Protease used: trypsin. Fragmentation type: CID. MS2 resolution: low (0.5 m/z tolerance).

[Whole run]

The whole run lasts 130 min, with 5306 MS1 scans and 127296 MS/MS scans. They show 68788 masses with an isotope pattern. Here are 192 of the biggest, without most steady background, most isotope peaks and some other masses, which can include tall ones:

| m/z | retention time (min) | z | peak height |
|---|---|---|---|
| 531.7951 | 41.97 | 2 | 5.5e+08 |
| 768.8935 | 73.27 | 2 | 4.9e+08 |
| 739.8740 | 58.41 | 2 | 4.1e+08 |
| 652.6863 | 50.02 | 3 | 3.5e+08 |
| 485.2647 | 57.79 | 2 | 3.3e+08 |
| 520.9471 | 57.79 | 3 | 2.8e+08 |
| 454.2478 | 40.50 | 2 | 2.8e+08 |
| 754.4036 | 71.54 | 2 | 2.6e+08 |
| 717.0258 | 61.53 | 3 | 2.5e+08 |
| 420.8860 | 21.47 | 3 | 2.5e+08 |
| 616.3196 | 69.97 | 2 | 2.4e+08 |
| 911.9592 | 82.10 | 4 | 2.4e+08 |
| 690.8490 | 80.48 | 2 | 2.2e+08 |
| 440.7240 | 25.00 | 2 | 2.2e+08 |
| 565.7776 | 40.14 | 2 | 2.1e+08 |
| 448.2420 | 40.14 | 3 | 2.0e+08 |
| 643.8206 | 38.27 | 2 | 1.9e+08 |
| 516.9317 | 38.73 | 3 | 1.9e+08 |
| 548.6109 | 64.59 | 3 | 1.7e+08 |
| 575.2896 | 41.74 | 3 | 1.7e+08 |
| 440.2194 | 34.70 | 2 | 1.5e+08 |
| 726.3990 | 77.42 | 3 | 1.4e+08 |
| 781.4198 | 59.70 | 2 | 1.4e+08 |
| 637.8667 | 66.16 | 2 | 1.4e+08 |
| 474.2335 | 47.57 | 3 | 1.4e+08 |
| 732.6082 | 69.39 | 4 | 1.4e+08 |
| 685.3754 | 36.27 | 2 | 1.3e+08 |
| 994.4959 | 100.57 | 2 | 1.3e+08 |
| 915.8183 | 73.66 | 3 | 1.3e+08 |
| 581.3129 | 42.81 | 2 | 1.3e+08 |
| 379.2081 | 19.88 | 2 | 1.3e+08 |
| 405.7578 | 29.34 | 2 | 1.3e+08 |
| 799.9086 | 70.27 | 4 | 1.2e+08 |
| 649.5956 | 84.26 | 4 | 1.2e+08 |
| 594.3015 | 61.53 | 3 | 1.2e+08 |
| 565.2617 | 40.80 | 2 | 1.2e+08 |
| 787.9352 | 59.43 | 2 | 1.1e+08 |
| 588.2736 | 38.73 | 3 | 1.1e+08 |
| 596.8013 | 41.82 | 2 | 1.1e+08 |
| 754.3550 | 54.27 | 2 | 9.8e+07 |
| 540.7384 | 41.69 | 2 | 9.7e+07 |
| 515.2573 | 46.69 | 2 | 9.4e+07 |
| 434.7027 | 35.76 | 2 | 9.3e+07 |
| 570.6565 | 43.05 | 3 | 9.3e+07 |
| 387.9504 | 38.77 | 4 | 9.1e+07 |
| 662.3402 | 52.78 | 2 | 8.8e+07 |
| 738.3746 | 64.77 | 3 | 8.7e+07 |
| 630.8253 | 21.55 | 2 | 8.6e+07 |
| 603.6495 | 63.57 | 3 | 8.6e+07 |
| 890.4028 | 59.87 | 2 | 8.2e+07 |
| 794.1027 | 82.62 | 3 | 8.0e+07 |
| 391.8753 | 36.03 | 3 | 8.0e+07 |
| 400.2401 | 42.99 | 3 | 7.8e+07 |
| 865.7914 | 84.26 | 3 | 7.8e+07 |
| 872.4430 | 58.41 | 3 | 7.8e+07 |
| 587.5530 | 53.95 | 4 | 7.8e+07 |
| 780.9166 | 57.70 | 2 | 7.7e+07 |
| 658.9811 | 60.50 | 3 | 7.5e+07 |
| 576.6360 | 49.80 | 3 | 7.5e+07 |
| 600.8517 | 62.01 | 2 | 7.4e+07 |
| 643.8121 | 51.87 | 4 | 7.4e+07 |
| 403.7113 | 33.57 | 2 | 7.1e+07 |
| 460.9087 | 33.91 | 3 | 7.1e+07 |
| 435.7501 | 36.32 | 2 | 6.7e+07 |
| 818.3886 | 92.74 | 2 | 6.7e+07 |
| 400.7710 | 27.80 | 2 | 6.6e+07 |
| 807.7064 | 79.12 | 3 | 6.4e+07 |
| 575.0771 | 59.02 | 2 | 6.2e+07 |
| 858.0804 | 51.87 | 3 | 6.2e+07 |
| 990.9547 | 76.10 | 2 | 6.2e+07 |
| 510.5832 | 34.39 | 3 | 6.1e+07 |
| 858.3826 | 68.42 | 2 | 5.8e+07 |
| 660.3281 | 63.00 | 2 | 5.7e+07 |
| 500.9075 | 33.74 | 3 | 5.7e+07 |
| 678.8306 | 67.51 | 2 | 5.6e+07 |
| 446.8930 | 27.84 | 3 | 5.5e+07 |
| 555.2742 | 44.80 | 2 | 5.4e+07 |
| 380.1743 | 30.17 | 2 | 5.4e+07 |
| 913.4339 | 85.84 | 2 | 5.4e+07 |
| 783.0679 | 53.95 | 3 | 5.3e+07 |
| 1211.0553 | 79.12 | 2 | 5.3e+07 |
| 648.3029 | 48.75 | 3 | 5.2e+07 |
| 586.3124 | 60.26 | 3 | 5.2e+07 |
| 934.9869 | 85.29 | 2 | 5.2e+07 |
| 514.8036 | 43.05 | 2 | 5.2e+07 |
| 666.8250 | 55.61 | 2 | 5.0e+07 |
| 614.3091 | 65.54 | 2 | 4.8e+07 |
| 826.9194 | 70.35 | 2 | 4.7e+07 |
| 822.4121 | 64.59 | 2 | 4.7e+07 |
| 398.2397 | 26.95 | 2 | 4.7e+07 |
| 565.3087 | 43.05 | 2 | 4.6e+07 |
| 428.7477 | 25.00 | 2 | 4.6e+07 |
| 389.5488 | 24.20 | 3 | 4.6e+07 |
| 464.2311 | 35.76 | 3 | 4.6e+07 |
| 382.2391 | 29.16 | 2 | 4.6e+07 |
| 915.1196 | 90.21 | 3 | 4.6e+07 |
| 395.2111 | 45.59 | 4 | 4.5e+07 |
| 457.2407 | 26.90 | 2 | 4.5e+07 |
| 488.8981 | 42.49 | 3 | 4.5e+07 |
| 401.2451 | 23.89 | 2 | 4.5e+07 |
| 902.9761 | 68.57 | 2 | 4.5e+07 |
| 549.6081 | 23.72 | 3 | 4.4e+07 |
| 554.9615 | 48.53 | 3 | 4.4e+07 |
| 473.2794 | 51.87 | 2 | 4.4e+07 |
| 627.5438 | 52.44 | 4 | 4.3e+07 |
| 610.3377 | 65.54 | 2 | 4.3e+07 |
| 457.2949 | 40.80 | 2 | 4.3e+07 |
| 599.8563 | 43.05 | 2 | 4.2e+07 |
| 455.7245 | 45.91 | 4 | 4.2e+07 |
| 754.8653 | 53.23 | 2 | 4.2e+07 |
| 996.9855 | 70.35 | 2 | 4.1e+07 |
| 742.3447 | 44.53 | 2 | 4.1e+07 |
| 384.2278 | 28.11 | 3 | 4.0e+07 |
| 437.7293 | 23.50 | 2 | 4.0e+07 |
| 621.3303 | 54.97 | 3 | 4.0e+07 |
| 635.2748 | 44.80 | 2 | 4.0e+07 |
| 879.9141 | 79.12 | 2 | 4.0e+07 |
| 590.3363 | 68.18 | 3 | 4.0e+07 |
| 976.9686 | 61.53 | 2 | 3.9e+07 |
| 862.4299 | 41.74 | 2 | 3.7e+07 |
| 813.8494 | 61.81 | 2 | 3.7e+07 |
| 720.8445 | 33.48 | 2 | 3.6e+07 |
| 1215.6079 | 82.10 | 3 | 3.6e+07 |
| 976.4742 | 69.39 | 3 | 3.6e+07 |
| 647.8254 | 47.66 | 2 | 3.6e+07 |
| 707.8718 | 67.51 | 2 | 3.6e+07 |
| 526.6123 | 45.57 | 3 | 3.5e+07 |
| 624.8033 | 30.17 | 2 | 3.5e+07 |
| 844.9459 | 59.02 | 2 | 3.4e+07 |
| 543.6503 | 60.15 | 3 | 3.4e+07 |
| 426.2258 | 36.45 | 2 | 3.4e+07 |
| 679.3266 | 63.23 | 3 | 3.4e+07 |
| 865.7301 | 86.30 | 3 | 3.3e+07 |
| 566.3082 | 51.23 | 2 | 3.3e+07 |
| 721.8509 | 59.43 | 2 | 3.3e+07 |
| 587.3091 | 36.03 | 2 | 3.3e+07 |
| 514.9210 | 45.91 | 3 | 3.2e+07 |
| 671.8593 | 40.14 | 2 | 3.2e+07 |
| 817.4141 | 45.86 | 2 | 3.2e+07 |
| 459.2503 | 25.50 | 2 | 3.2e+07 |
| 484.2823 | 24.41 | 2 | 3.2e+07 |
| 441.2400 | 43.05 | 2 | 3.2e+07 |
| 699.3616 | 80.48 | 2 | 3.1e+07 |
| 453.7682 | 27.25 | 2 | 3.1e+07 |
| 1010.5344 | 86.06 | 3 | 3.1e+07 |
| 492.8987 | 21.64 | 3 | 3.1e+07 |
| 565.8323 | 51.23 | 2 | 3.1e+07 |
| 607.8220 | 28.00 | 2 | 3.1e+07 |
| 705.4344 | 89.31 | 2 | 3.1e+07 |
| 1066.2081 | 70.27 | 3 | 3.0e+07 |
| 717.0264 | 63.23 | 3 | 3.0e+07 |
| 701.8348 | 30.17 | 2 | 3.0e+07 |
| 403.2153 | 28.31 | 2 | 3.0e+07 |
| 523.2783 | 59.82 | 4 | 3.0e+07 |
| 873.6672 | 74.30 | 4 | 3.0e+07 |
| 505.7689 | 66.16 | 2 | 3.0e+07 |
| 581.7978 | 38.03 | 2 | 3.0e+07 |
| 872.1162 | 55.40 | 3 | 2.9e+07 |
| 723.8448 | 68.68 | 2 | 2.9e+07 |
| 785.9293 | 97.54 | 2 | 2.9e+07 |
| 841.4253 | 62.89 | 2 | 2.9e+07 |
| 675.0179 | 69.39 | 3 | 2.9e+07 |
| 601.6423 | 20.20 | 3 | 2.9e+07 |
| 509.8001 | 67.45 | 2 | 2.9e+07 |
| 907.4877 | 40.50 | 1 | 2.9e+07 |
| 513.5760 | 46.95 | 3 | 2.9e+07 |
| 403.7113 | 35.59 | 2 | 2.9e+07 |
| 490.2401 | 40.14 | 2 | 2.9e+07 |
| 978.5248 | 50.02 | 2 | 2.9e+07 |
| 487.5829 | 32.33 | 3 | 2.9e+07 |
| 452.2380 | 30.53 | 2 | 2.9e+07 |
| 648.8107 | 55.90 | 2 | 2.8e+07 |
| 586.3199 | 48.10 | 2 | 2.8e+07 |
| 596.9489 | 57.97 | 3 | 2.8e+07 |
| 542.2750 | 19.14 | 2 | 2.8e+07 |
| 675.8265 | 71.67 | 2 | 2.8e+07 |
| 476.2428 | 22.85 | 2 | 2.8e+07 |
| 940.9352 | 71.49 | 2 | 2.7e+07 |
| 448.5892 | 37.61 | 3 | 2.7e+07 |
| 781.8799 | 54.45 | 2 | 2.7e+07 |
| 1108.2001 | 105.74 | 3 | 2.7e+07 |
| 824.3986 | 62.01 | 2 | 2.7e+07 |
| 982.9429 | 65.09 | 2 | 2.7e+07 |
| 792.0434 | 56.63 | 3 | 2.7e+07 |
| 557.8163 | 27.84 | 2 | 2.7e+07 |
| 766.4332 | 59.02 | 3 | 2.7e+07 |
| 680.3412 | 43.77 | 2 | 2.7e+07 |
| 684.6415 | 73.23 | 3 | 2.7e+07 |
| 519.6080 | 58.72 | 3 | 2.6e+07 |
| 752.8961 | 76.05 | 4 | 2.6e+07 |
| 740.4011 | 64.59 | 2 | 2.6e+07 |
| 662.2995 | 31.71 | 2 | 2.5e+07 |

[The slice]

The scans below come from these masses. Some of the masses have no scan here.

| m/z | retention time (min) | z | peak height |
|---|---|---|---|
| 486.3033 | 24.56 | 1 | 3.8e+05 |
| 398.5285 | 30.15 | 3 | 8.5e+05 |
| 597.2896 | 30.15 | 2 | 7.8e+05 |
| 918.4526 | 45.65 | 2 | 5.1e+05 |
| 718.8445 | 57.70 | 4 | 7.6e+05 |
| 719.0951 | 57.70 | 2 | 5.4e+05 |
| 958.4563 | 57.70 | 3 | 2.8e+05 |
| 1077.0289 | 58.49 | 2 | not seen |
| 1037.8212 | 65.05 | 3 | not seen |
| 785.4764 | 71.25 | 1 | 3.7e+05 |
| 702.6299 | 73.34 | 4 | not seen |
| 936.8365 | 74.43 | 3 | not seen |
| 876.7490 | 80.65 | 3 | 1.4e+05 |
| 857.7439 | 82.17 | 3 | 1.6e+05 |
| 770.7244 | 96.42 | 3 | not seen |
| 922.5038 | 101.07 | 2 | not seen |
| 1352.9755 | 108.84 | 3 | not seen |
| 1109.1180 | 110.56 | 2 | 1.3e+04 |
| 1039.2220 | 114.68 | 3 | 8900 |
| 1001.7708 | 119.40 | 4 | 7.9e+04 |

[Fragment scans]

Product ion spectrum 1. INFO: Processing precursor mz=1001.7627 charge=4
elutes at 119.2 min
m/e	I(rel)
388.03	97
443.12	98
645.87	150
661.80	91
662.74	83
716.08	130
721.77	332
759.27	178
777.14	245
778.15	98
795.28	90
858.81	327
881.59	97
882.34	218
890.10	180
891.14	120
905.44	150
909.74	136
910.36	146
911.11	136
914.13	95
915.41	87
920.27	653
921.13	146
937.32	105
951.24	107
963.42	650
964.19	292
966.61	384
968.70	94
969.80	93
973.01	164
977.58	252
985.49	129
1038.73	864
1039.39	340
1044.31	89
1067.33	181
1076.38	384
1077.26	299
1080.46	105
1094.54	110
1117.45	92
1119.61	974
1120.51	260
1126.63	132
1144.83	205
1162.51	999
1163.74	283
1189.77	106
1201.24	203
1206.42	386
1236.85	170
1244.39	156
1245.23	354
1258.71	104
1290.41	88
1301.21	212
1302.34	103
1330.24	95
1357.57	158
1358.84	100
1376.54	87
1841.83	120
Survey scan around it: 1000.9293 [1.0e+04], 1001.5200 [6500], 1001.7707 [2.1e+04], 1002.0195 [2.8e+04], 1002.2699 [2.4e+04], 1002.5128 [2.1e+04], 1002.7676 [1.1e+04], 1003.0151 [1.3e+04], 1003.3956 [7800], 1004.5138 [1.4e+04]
Sequence: GSGPPAGSALPIEGVILSLQDLIGYFEPPSEELQHEEK
Assignment confidence: 90%
Assigned peaks:
y11^2 661.80
b10 795.28
b19^2 858.81
y14^2 881.59
b20-H2O^2 914.13
y16^2 966.61
a12 977.58
y18^2 1080.46
y19^2 1144.83
y20^2 1201.24
y22^2 1301.21
y23^2 1357.57

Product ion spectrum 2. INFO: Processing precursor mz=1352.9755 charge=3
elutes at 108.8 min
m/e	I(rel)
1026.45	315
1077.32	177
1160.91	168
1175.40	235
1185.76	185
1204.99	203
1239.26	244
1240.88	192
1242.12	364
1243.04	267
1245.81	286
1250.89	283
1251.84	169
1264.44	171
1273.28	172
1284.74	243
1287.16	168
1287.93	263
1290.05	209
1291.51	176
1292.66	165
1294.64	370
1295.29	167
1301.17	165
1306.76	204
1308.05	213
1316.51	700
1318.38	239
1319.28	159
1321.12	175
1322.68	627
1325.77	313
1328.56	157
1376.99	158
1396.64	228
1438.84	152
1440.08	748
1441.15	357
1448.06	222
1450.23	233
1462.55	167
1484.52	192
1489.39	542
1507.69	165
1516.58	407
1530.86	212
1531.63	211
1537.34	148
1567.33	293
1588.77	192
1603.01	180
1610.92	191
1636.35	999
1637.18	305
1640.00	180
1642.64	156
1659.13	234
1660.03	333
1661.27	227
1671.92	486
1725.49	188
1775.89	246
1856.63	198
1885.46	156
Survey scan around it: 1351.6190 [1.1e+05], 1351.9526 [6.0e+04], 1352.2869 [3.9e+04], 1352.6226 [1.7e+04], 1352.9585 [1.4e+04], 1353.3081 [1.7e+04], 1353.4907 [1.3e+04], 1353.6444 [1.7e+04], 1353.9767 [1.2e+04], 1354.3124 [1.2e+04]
Sequence: ESQEQLAPLSDDFLLDALSQDFSSPANISSLEFEDAK
Assignment confidence: 60%
Alternative assignments: another sequence or form - 40%
Assigned peaks:
y14 1507.69
b28^2 1516.58
y30^2 1636.35
b31^2 1660.03
y31^2 1671.92

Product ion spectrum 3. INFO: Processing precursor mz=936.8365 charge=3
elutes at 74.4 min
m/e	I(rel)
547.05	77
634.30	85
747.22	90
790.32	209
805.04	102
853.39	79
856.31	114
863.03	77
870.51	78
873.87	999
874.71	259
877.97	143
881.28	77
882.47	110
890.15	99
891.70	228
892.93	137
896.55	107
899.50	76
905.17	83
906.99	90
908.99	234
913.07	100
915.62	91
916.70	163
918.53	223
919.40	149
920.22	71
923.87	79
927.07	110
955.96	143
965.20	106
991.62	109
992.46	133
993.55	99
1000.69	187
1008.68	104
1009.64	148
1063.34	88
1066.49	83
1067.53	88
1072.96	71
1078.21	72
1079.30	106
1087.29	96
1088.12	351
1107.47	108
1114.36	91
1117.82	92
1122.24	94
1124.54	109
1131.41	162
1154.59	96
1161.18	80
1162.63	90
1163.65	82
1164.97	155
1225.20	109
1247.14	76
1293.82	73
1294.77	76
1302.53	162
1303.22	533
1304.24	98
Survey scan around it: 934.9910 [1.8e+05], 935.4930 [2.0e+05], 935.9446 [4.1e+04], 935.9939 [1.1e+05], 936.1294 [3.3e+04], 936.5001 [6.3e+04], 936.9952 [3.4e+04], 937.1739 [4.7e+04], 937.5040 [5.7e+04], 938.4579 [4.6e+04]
Sequence: N(deam)MLFSGTNIAAGKAVGIVATTGVSTEIGK
Assignment confidence: 60%
Alternative assignments: NMLFSGTNIAAGKAVGIVATTGVSTEIGK via the M+1 peak - 15%; NMLFSGTN(deam)IAAGKAVGIVATTGVSTEIGK - 5%; another sequence or form - 20%
Assigned peaks, assuming the first:
y6 634.30
y8 790.32
b18^2 873.87
b19^2 908.99
y20^2 915.62
y10 992.46
y10 isotope 993.55
y11 1063.34
b23^2 1088.12
y12 1162.63
y12 isotope 1163.65
y26^2 1225.20
b27^2 1303.22

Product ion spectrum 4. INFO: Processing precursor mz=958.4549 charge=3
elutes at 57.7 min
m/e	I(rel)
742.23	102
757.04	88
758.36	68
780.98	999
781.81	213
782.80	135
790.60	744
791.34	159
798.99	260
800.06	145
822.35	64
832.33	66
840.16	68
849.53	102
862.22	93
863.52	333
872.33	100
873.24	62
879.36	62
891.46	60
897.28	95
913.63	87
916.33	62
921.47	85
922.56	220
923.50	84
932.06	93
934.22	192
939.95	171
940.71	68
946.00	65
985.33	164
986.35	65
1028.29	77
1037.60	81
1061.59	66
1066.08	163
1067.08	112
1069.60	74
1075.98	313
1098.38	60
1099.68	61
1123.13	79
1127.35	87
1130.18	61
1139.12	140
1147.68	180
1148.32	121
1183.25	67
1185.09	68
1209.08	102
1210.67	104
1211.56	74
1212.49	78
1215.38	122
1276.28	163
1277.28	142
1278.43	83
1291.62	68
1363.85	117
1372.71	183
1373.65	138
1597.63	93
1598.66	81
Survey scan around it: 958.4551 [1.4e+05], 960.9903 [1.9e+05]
Sequence: KYESAYGTQFTPC(cam)QLLLDHANNSSK via the M+1 peak
Assignment confidence: 65%
Alternative assignments: KYESAYGTQFTPC(cam)QLLLDHANN(deam)SSK - 10%; KYESAYGTQFTPC(cam)Q(deam)LLLDHANNSSK - 5%; KYESAYGTQFTPC(cam)QLLLDHAN(deam)NSSK - 5%; another sequence or form - 15%
Assigned peaks, assuming the first:
b6 742.23
y7 757.04
b7-H2O 780.98
b7-H2O isotope 781.81
y14^2 or b7 798.99
b14-H2O^2 822.35
y15^2 849.53
y8 872.33
y8 isotope 873.24
y9 985.33
y9 isotope 986.35
b9 1028.29
y18^2 1037.60
y19^2 1066.08
y10 1098.38
b19^2 1127.35
y20^2 1147.68
b11 or b22^2 1276.28
y24^2 1372.71

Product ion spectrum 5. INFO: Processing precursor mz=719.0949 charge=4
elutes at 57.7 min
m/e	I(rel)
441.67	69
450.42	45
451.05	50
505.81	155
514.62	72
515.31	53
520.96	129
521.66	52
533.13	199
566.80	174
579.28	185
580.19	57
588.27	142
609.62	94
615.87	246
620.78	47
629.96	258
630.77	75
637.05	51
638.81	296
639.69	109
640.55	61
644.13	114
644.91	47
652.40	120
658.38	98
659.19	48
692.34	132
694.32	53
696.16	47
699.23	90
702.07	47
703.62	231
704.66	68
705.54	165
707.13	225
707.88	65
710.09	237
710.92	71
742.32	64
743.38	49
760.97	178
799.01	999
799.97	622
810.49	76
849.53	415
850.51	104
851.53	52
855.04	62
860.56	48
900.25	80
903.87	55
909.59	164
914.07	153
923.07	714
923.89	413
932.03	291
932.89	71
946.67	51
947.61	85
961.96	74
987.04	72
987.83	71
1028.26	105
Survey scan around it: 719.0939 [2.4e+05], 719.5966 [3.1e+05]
Sequence: none found

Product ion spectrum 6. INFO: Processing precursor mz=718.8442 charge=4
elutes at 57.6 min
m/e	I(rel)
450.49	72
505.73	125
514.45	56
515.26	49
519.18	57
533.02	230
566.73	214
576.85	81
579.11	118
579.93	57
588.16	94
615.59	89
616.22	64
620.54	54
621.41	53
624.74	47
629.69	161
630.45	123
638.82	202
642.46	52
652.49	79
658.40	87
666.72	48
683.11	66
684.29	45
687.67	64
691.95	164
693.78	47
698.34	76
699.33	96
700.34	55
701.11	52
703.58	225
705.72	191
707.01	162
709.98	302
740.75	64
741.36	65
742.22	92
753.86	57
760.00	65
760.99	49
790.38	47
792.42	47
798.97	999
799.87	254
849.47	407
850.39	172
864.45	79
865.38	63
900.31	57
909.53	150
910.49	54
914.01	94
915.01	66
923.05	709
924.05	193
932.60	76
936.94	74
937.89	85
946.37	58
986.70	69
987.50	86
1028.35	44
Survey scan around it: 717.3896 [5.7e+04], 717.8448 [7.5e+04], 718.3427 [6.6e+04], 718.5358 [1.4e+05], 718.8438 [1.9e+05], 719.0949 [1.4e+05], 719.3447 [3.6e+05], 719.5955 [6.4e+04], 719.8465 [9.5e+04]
Sequence: KYESAYGTQFTPC(cam)QLLLDHANNSSK
Assignment confidence: 90%
Assigned peaks:
y14^3 533.02
y15^3 566.73
b5 579.11
b5 isotope 579.93
b10^2 588.16
b11^2 638.82
y17^3 658.40
b6 742.22
y14^2 798.97
y15^2 849.47
b8 900.31
b24^3 or y24-H2O^3 909.53
y16-H2O^2 914.01
y16^2 923.05
b9 1028.35

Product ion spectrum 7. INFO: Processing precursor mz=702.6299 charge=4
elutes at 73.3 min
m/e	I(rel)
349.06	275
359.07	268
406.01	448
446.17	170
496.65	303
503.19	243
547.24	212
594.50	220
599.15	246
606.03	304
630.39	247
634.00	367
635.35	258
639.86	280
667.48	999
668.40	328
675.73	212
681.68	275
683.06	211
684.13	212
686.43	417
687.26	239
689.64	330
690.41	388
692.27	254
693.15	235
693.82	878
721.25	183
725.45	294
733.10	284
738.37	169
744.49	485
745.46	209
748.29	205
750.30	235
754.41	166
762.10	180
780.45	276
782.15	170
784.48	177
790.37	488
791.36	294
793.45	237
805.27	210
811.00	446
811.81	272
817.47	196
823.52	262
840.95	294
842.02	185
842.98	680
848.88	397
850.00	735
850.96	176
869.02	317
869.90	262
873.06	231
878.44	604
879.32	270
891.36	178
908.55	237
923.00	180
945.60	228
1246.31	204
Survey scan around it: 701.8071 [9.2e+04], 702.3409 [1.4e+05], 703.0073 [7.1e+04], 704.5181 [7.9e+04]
Sequence: NMLFSGTNIAAGKAVGIVATTGVSTEIGK
Assignment confidence: 90%
Assigned peaks:
b3 359.07
y4 or y9^2 446.17
y10^2 496.65
y5 547.24
y6 634.00
y22^3 686.43
y7 or b7-H2O 733.10
b15^2 738.37
y8 790.37
y8 isotope 791.36
b17^2 823.52
y9 891.36
b19^2 908.55
b26^2 1246.31

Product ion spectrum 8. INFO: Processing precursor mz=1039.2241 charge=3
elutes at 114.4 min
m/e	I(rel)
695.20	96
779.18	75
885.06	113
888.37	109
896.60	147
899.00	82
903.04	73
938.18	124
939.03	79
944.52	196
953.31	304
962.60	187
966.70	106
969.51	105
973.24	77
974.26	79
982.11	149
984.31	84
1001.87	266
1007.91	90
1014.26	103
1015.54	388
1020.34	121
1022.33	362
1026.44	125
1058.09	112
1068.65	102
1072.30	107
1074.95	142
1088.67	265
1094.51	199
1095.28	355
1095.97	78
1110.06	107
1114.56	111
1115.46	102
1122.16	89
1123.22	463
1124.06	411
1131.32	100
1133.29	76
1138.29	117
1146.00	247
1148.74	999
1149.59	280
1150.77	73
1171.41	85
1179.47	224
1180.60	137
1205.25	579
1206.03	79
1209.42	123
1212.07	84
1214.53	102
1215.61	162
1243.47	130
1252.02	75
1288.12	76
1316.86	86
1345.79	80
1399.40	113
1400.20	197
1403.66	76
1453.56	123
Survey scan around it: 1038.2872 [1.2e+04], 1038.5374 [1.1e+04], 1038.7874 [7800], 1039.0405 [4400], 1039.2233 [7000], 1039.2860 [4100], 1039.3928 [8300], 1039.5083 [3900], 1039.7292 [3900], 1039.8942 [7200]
Sequence: MWFEILPGLAIMGVC(cam)LVIPGVSTAYIHK
Assignment confidence: 90%
Assigned peaks:
b8 974.26
y19^2 1015.54
b18^2 1022.33
y22^2 1148.74
y23^2 1205.25
b23^2 1243.47
y26^2 1400.20

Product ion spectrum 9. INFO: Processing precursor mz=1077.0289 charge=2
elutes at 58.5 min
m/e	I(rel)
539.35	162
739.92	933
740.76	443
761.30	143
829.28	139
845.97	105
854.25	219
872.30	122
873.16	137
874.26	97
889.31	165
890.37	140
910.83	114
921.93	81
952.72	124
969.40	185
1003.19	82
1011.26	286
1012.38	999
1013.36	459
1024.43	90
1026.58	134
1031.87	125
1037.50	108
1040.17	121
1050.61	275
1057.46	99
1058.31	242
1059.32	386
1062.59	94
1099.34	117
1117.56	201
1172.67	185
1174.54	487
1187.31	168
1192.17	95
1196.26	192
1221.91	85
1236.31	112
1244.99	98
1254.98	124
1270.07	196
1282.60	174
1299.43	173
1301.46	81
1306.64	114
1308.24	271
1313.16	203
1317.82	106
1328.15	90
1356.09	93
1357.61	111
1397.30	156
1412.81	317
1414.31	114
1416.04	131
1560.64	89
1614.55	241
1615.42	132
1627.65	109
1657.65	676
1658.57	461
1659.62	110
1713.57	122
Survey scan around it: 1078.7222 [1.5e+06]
Sequence: LNMHPYDLTVDSLDVHAGR
Assignment confidence: 90%
Assigned peaks:
y15^2 829.28
y8 or b7-NH3 854.25
y9 969.40
y12 1282.60
b11 1299.43
y14 1560.64
b14 1614.55
b14 isotope 1615.42
y15 1657.65
y15 isotope 1658.57
b15 1713.57

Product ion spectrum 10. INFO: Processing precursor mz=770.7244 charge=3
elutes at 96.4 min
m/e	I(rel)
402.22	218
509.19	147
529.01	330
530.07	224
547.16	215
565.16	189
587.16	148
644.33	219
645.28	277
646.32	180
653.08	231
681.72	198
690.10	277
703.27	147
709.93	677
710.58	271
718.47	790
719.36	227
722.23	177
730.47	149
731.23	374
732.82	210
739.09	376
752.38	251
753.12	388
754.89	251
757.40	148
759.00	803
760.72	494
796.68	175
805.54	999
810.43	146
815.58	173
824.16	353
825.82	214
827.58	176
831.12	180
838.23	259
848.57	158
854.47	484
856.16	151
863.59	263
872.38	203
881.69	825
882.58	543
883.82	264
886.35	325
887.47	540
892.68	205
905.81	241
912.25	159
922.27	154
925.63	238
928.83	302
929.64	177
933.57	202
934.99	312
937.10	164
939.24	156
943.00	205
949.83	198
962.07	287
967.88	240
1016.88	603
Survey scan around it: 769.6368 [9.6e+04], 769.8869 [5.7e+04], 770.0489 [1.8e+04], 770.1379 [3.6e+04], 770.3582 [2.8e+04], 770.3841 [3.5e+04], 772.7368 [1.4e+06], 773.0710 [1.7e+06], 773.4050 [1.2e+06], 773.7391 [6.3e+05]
Sequence: TSSSPPSSSASLKSNSASYIPVR
Assignment confidence: 50%
Alternative assignments: QGQYSPMAIEEQVAVIYAGVR via the M+1 peak - 5%; another sequence or form - 45%
Assigned peaks, assuming the first:
b7 644.33
b14^2 653.08
b15^2 709.93
b8 731.23
y7 805.54
y8 892.68

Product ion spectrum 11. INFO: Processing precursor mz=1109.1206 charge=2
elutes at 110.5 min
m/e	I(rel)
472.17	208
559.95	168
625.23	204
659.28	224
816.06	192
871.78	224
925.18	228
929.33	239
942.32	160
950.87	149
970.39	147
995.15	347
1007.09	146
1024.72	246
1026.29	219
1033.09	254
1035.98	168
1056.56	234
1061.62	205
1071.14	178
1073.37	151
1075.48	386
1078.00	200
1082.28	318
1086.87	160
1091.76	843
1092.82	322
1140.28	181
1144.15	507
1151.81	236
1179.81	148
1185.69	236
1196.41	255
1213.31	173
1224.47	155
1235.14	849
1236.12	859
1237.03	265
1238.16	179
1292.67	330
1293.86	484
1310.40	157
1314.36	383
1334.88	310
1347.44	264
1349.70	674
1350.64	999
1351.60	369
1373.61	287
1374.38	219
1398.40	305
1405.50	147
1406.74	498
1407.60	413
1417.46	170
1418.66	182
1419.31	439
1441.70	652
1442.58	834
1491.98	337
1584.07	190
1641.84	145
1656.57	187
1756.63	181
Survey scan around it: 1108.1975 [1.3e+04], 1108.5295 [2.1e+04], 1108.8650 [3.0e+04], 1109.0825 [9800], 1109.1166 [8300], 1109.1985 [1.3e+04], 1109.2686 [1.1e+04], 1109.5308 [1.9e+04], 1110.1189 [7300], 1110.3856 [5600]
Sequence: VFITN(deam)GWLSDLVIVVAVTNR
Assignment confidence: 30%
Alternative assignments: PSNSSKPTAIVNLTPAKPAPAR - 20%; another sequence or form - 50%
Assigned peaks, assuming the first:
y4-NH3 472.17
y6 659.28
y8 871.78
y9 970.39
b13-H2O 1441.70
y15 1641.84

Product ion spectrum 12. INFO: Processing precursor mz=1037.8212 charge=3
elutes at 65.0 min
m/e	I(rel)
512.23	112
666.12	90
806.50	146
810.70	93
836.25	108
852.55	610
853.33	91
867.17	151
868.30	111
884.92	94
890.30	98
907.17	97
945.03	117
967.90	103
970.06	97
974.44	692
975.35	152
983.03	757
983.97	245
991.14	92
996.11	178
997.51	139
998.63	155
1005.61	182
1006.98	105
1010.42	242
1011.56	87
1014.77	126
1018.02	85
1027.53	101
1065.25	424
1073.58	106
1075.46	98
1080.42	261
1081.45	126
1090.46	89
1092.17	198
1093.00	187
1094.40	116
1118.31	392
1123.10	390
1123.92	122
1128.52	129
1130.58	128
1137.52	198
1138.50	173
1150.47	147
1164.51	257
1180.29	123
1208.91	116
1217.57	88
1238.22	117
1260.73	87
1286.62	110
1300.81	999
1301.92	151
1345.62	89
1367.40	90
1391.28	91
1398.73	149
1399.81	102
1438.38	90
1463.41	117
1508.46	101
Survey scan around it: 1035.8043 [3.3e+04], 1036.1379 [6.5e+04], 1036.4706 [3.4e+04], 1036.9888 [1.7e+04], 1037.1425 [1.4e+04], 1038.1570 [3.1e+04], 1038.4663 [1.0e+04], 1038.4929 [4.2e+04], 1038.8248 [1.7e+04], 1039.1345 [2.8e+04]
Sequence: ESVPVPEEPEAPPASVEETPEETIYEEK
Assignment confidence: 90%
Assigned peaks:
b5 512.23
y17^2 974.44
y18^2 1010.42
b10-H2O 1075.46
b21-H2O^2 1092.17
y20^2 1123.10
y9 1137.52
y9 isotope 1138.50
b11 1164.51
y23^2 1300.81
y11 1367.40
y25^2 1398.73

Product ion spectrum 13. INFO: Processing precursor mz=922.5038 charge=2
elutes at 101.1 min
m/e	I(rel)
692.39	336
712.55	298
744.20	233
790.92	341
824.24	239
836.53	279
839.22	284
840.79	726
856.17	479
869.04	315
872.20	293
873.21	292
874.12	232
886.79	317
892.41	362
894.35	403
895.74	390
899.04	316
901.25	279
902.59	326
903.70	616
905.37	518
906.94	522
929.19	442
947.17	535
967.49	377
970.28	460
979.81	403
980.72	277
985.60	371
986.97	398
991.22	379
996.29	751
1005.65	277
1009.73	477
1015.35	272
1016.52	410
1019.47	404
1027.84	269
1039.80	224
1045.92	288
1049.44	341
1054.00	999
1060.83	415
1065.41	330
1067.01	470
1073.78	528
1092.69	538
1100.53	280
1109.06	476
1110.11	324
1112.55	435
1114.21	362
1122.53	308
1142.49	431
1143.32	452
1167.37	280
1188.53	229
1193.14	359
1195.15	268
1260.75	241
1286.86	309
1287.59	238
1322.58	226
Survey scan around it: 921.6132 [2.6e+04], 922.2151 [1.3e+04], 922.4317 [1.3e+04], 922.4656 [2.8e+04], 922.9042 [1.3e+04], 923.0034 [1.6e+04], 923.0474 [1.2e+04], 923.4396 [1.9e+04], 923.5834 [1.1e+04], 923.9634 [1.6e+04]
Sequence: TSTFALTIAVGALFFER
Assignment confidence: 55%
Alternative assignments: PYSHALVAGIDRYPRK via the M+1 peak - 5%; another sequence or form - 40%
Assigned peaks, assuming the first:
y7 839.22
y16^2 872.20
b10 1005.65
y9 1009.73
y10 1122.53

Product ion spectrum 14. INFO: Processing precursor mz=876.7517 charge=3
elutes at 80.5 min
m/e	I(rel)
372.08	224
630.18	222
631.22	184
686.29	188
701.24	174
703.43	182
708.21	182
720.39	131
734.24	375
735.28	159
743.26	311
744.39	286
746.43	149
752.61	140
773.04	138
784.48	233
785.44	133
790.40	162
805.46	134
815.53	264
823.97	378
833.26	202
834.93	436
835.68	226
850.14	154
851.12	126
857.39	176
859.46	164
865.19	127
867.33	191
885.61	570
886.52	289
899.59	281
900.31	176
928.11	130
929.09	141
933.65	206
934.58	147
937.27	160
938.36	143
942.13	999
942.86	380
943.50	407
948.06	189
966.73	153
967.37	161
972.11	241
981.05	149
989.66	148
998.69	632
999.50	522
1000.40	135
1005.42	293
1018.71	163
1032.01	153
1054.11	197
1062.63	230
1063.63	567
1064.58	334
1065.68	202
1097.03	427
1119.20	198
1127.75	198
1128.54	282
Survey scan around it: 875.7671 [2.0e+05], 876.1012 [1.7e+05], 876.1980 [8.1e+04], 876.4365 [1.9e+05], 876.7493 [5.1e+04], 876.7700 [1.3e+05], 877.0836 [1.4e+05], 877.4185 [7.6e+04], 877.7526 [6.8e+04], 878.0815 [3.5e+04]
Sequence: LMLQSISPSDAGEYTAMVGQLEC(cam)K
Assignment confidence: 60%
Alternative assignments: another sequence or form - 40%
Assigned peaks:
b6 686.29
y6 734.24
y6 isotope 735.28
y13^2 743.26
b16-H2O^2 823.97
y7 or b16^2 833.26
b18^2 948.06
y18^2 972.11
b21^2 1097.03

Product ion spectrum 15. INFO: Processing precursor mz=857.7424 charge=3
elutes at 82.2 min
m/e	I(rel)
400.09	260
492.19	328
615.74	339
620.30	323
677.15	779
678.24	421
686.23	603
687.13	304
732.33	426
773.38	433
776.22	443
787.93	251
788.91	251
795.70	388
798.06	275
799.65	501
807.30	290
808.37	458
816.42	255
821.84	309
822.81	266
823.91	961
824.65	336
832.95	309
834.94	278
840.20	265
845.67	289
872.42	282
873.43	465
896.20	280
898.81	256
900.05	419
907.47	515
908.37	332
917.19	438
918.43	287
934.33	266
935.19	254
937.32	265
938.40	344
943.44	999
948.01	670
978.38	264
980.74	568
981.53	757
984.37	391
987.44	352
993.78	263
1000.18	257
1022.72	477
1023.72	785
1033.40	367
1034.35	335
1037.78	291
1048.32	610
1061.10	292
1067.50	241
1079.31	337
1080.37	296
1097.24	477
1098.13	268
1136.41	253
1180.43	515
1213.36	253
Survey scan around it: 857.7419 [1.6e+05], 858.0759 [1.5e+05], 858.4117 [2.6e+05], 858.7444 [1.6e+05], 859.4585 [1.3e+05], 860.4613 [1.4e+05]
Sequence: LMLQSISPSDAGEYTAMVGQLECK
Assignment confidence: 90%
Assigned peaks:
y4 492.19
y5 620.30
y6 677.15
y6 isotope 678.24
b6 or y12^2 686.23
b7 773.38
y7 776.22
b16-H2O^2 823.91
b16^2 832.95
b17^2 898.81
y17^2 900.05
y18-H2O^2 934.33
y18^2 943.44
b18^2 948.01
y9 978.38
y19^2 1000.18
y10 1079.31
b21^2 1097.24
b23^2 1213.36

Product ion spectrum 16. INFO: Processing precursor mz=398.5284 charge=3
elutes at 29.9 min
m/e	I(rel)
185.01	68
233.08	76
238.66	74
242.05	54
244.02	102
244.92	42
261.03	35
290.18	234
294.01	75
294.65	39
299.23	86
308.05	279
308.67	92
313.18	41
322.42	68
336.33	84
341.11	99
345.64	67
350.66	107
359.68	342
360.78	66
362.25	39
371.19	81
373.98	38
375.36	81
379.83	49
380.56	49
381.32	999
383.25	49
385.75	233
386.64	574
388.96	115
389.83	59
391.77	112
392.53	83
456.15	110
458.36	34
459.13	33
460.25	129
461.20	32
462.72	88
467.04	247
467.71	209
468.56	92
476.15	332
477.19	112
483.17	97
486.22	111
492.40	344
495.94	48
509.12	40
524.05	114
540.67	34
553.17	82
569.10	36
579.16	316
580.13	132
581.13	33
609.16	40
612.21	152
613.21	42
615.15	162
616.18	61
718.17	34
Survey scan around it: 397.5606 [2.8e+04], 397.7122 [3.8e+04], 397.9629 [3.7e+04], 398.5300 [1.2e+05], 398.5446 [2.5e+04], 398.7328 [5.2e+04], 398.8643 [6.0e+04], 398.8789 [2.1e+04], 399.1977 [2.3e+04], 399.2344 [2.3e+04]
Sequence: KLEDECSELK
Assignment confidence: 99%
Assigned peaks:
y5^2 290.18
b5-H2O^2 299.23
b5^2 308.05
b6-H2O^2 350.66
b6^2 359.68
b3 or y3-H2O 371.19
b8^2 or y8-H2O^2 467.71
y4 476.15
y4 isotope 477.19
b4 486.22
b9^2 or y9-H2O^2 524.05
y5 579.16
y5 isotope 580.13
b5 615.15
b5 isotope 616.18
b6 718.17

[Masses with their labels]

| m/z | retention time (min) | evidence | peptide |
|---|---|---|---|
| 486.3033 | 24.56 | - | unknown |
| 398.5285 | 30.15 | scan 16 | KLEDECSELK |
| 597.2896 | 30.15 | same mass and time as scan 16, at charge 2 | KLEDECSELK |
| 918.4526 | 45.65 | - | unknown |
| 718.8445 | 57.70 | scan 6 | KYESAYGTQFTPC(cam)QLLLDHANNSSK |
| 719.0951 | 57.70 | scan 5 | unknown |
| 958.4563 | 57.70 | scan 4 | KYESAYGTQFTPC(cam)QLLLDHANNSSK via the M+1 peak (modification uncertain) |
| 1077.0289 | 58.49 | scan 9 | LNMHPYDLTVDSLDVHAGR |
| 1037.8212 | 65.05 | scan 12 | ESVPVPEEPEAPPASVEETPEETIYEEK |
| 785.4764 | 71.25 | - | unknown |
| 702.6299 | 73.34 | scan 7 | NMLFSGTNIAAGKAVGIVATTGVSTEIGK |
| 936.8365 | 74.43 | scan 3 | N(deam)MLFSGTNIAAGKAVGIVATTGVSTEIGK (modification uncertain) |
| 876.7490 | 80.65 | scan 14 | LMLQSISPSDAGEYTAMVGQLEC(cam)K (uncertain) |
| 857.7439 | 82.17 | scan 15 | LMLQSISPSDAGEYTAMVGQLECK |
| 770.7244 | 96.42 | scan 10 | TSSSPPSSSASLKSNSASYIPVR (uncertain) |
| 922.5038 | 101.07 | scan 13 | TSTFALTIAVGALFFER (uncertain) |
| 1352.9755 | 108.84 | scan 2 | ESQEQLAPLSDDFLLDALSQDFSSPANISSLEFEDAK (uncertain) |
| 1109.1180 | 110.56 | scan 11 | VFITN(deam)GWLSDLVIVVAVTNR (only a guess) |
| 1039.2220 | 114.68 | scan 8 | MWFEILPGLAIMGVC(cam)LVIPGVSTAYIHK |
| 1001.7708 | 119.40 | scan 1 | GSGPPAGSALPIEGVILSLQDLIGYFEPPSEELQHEEK |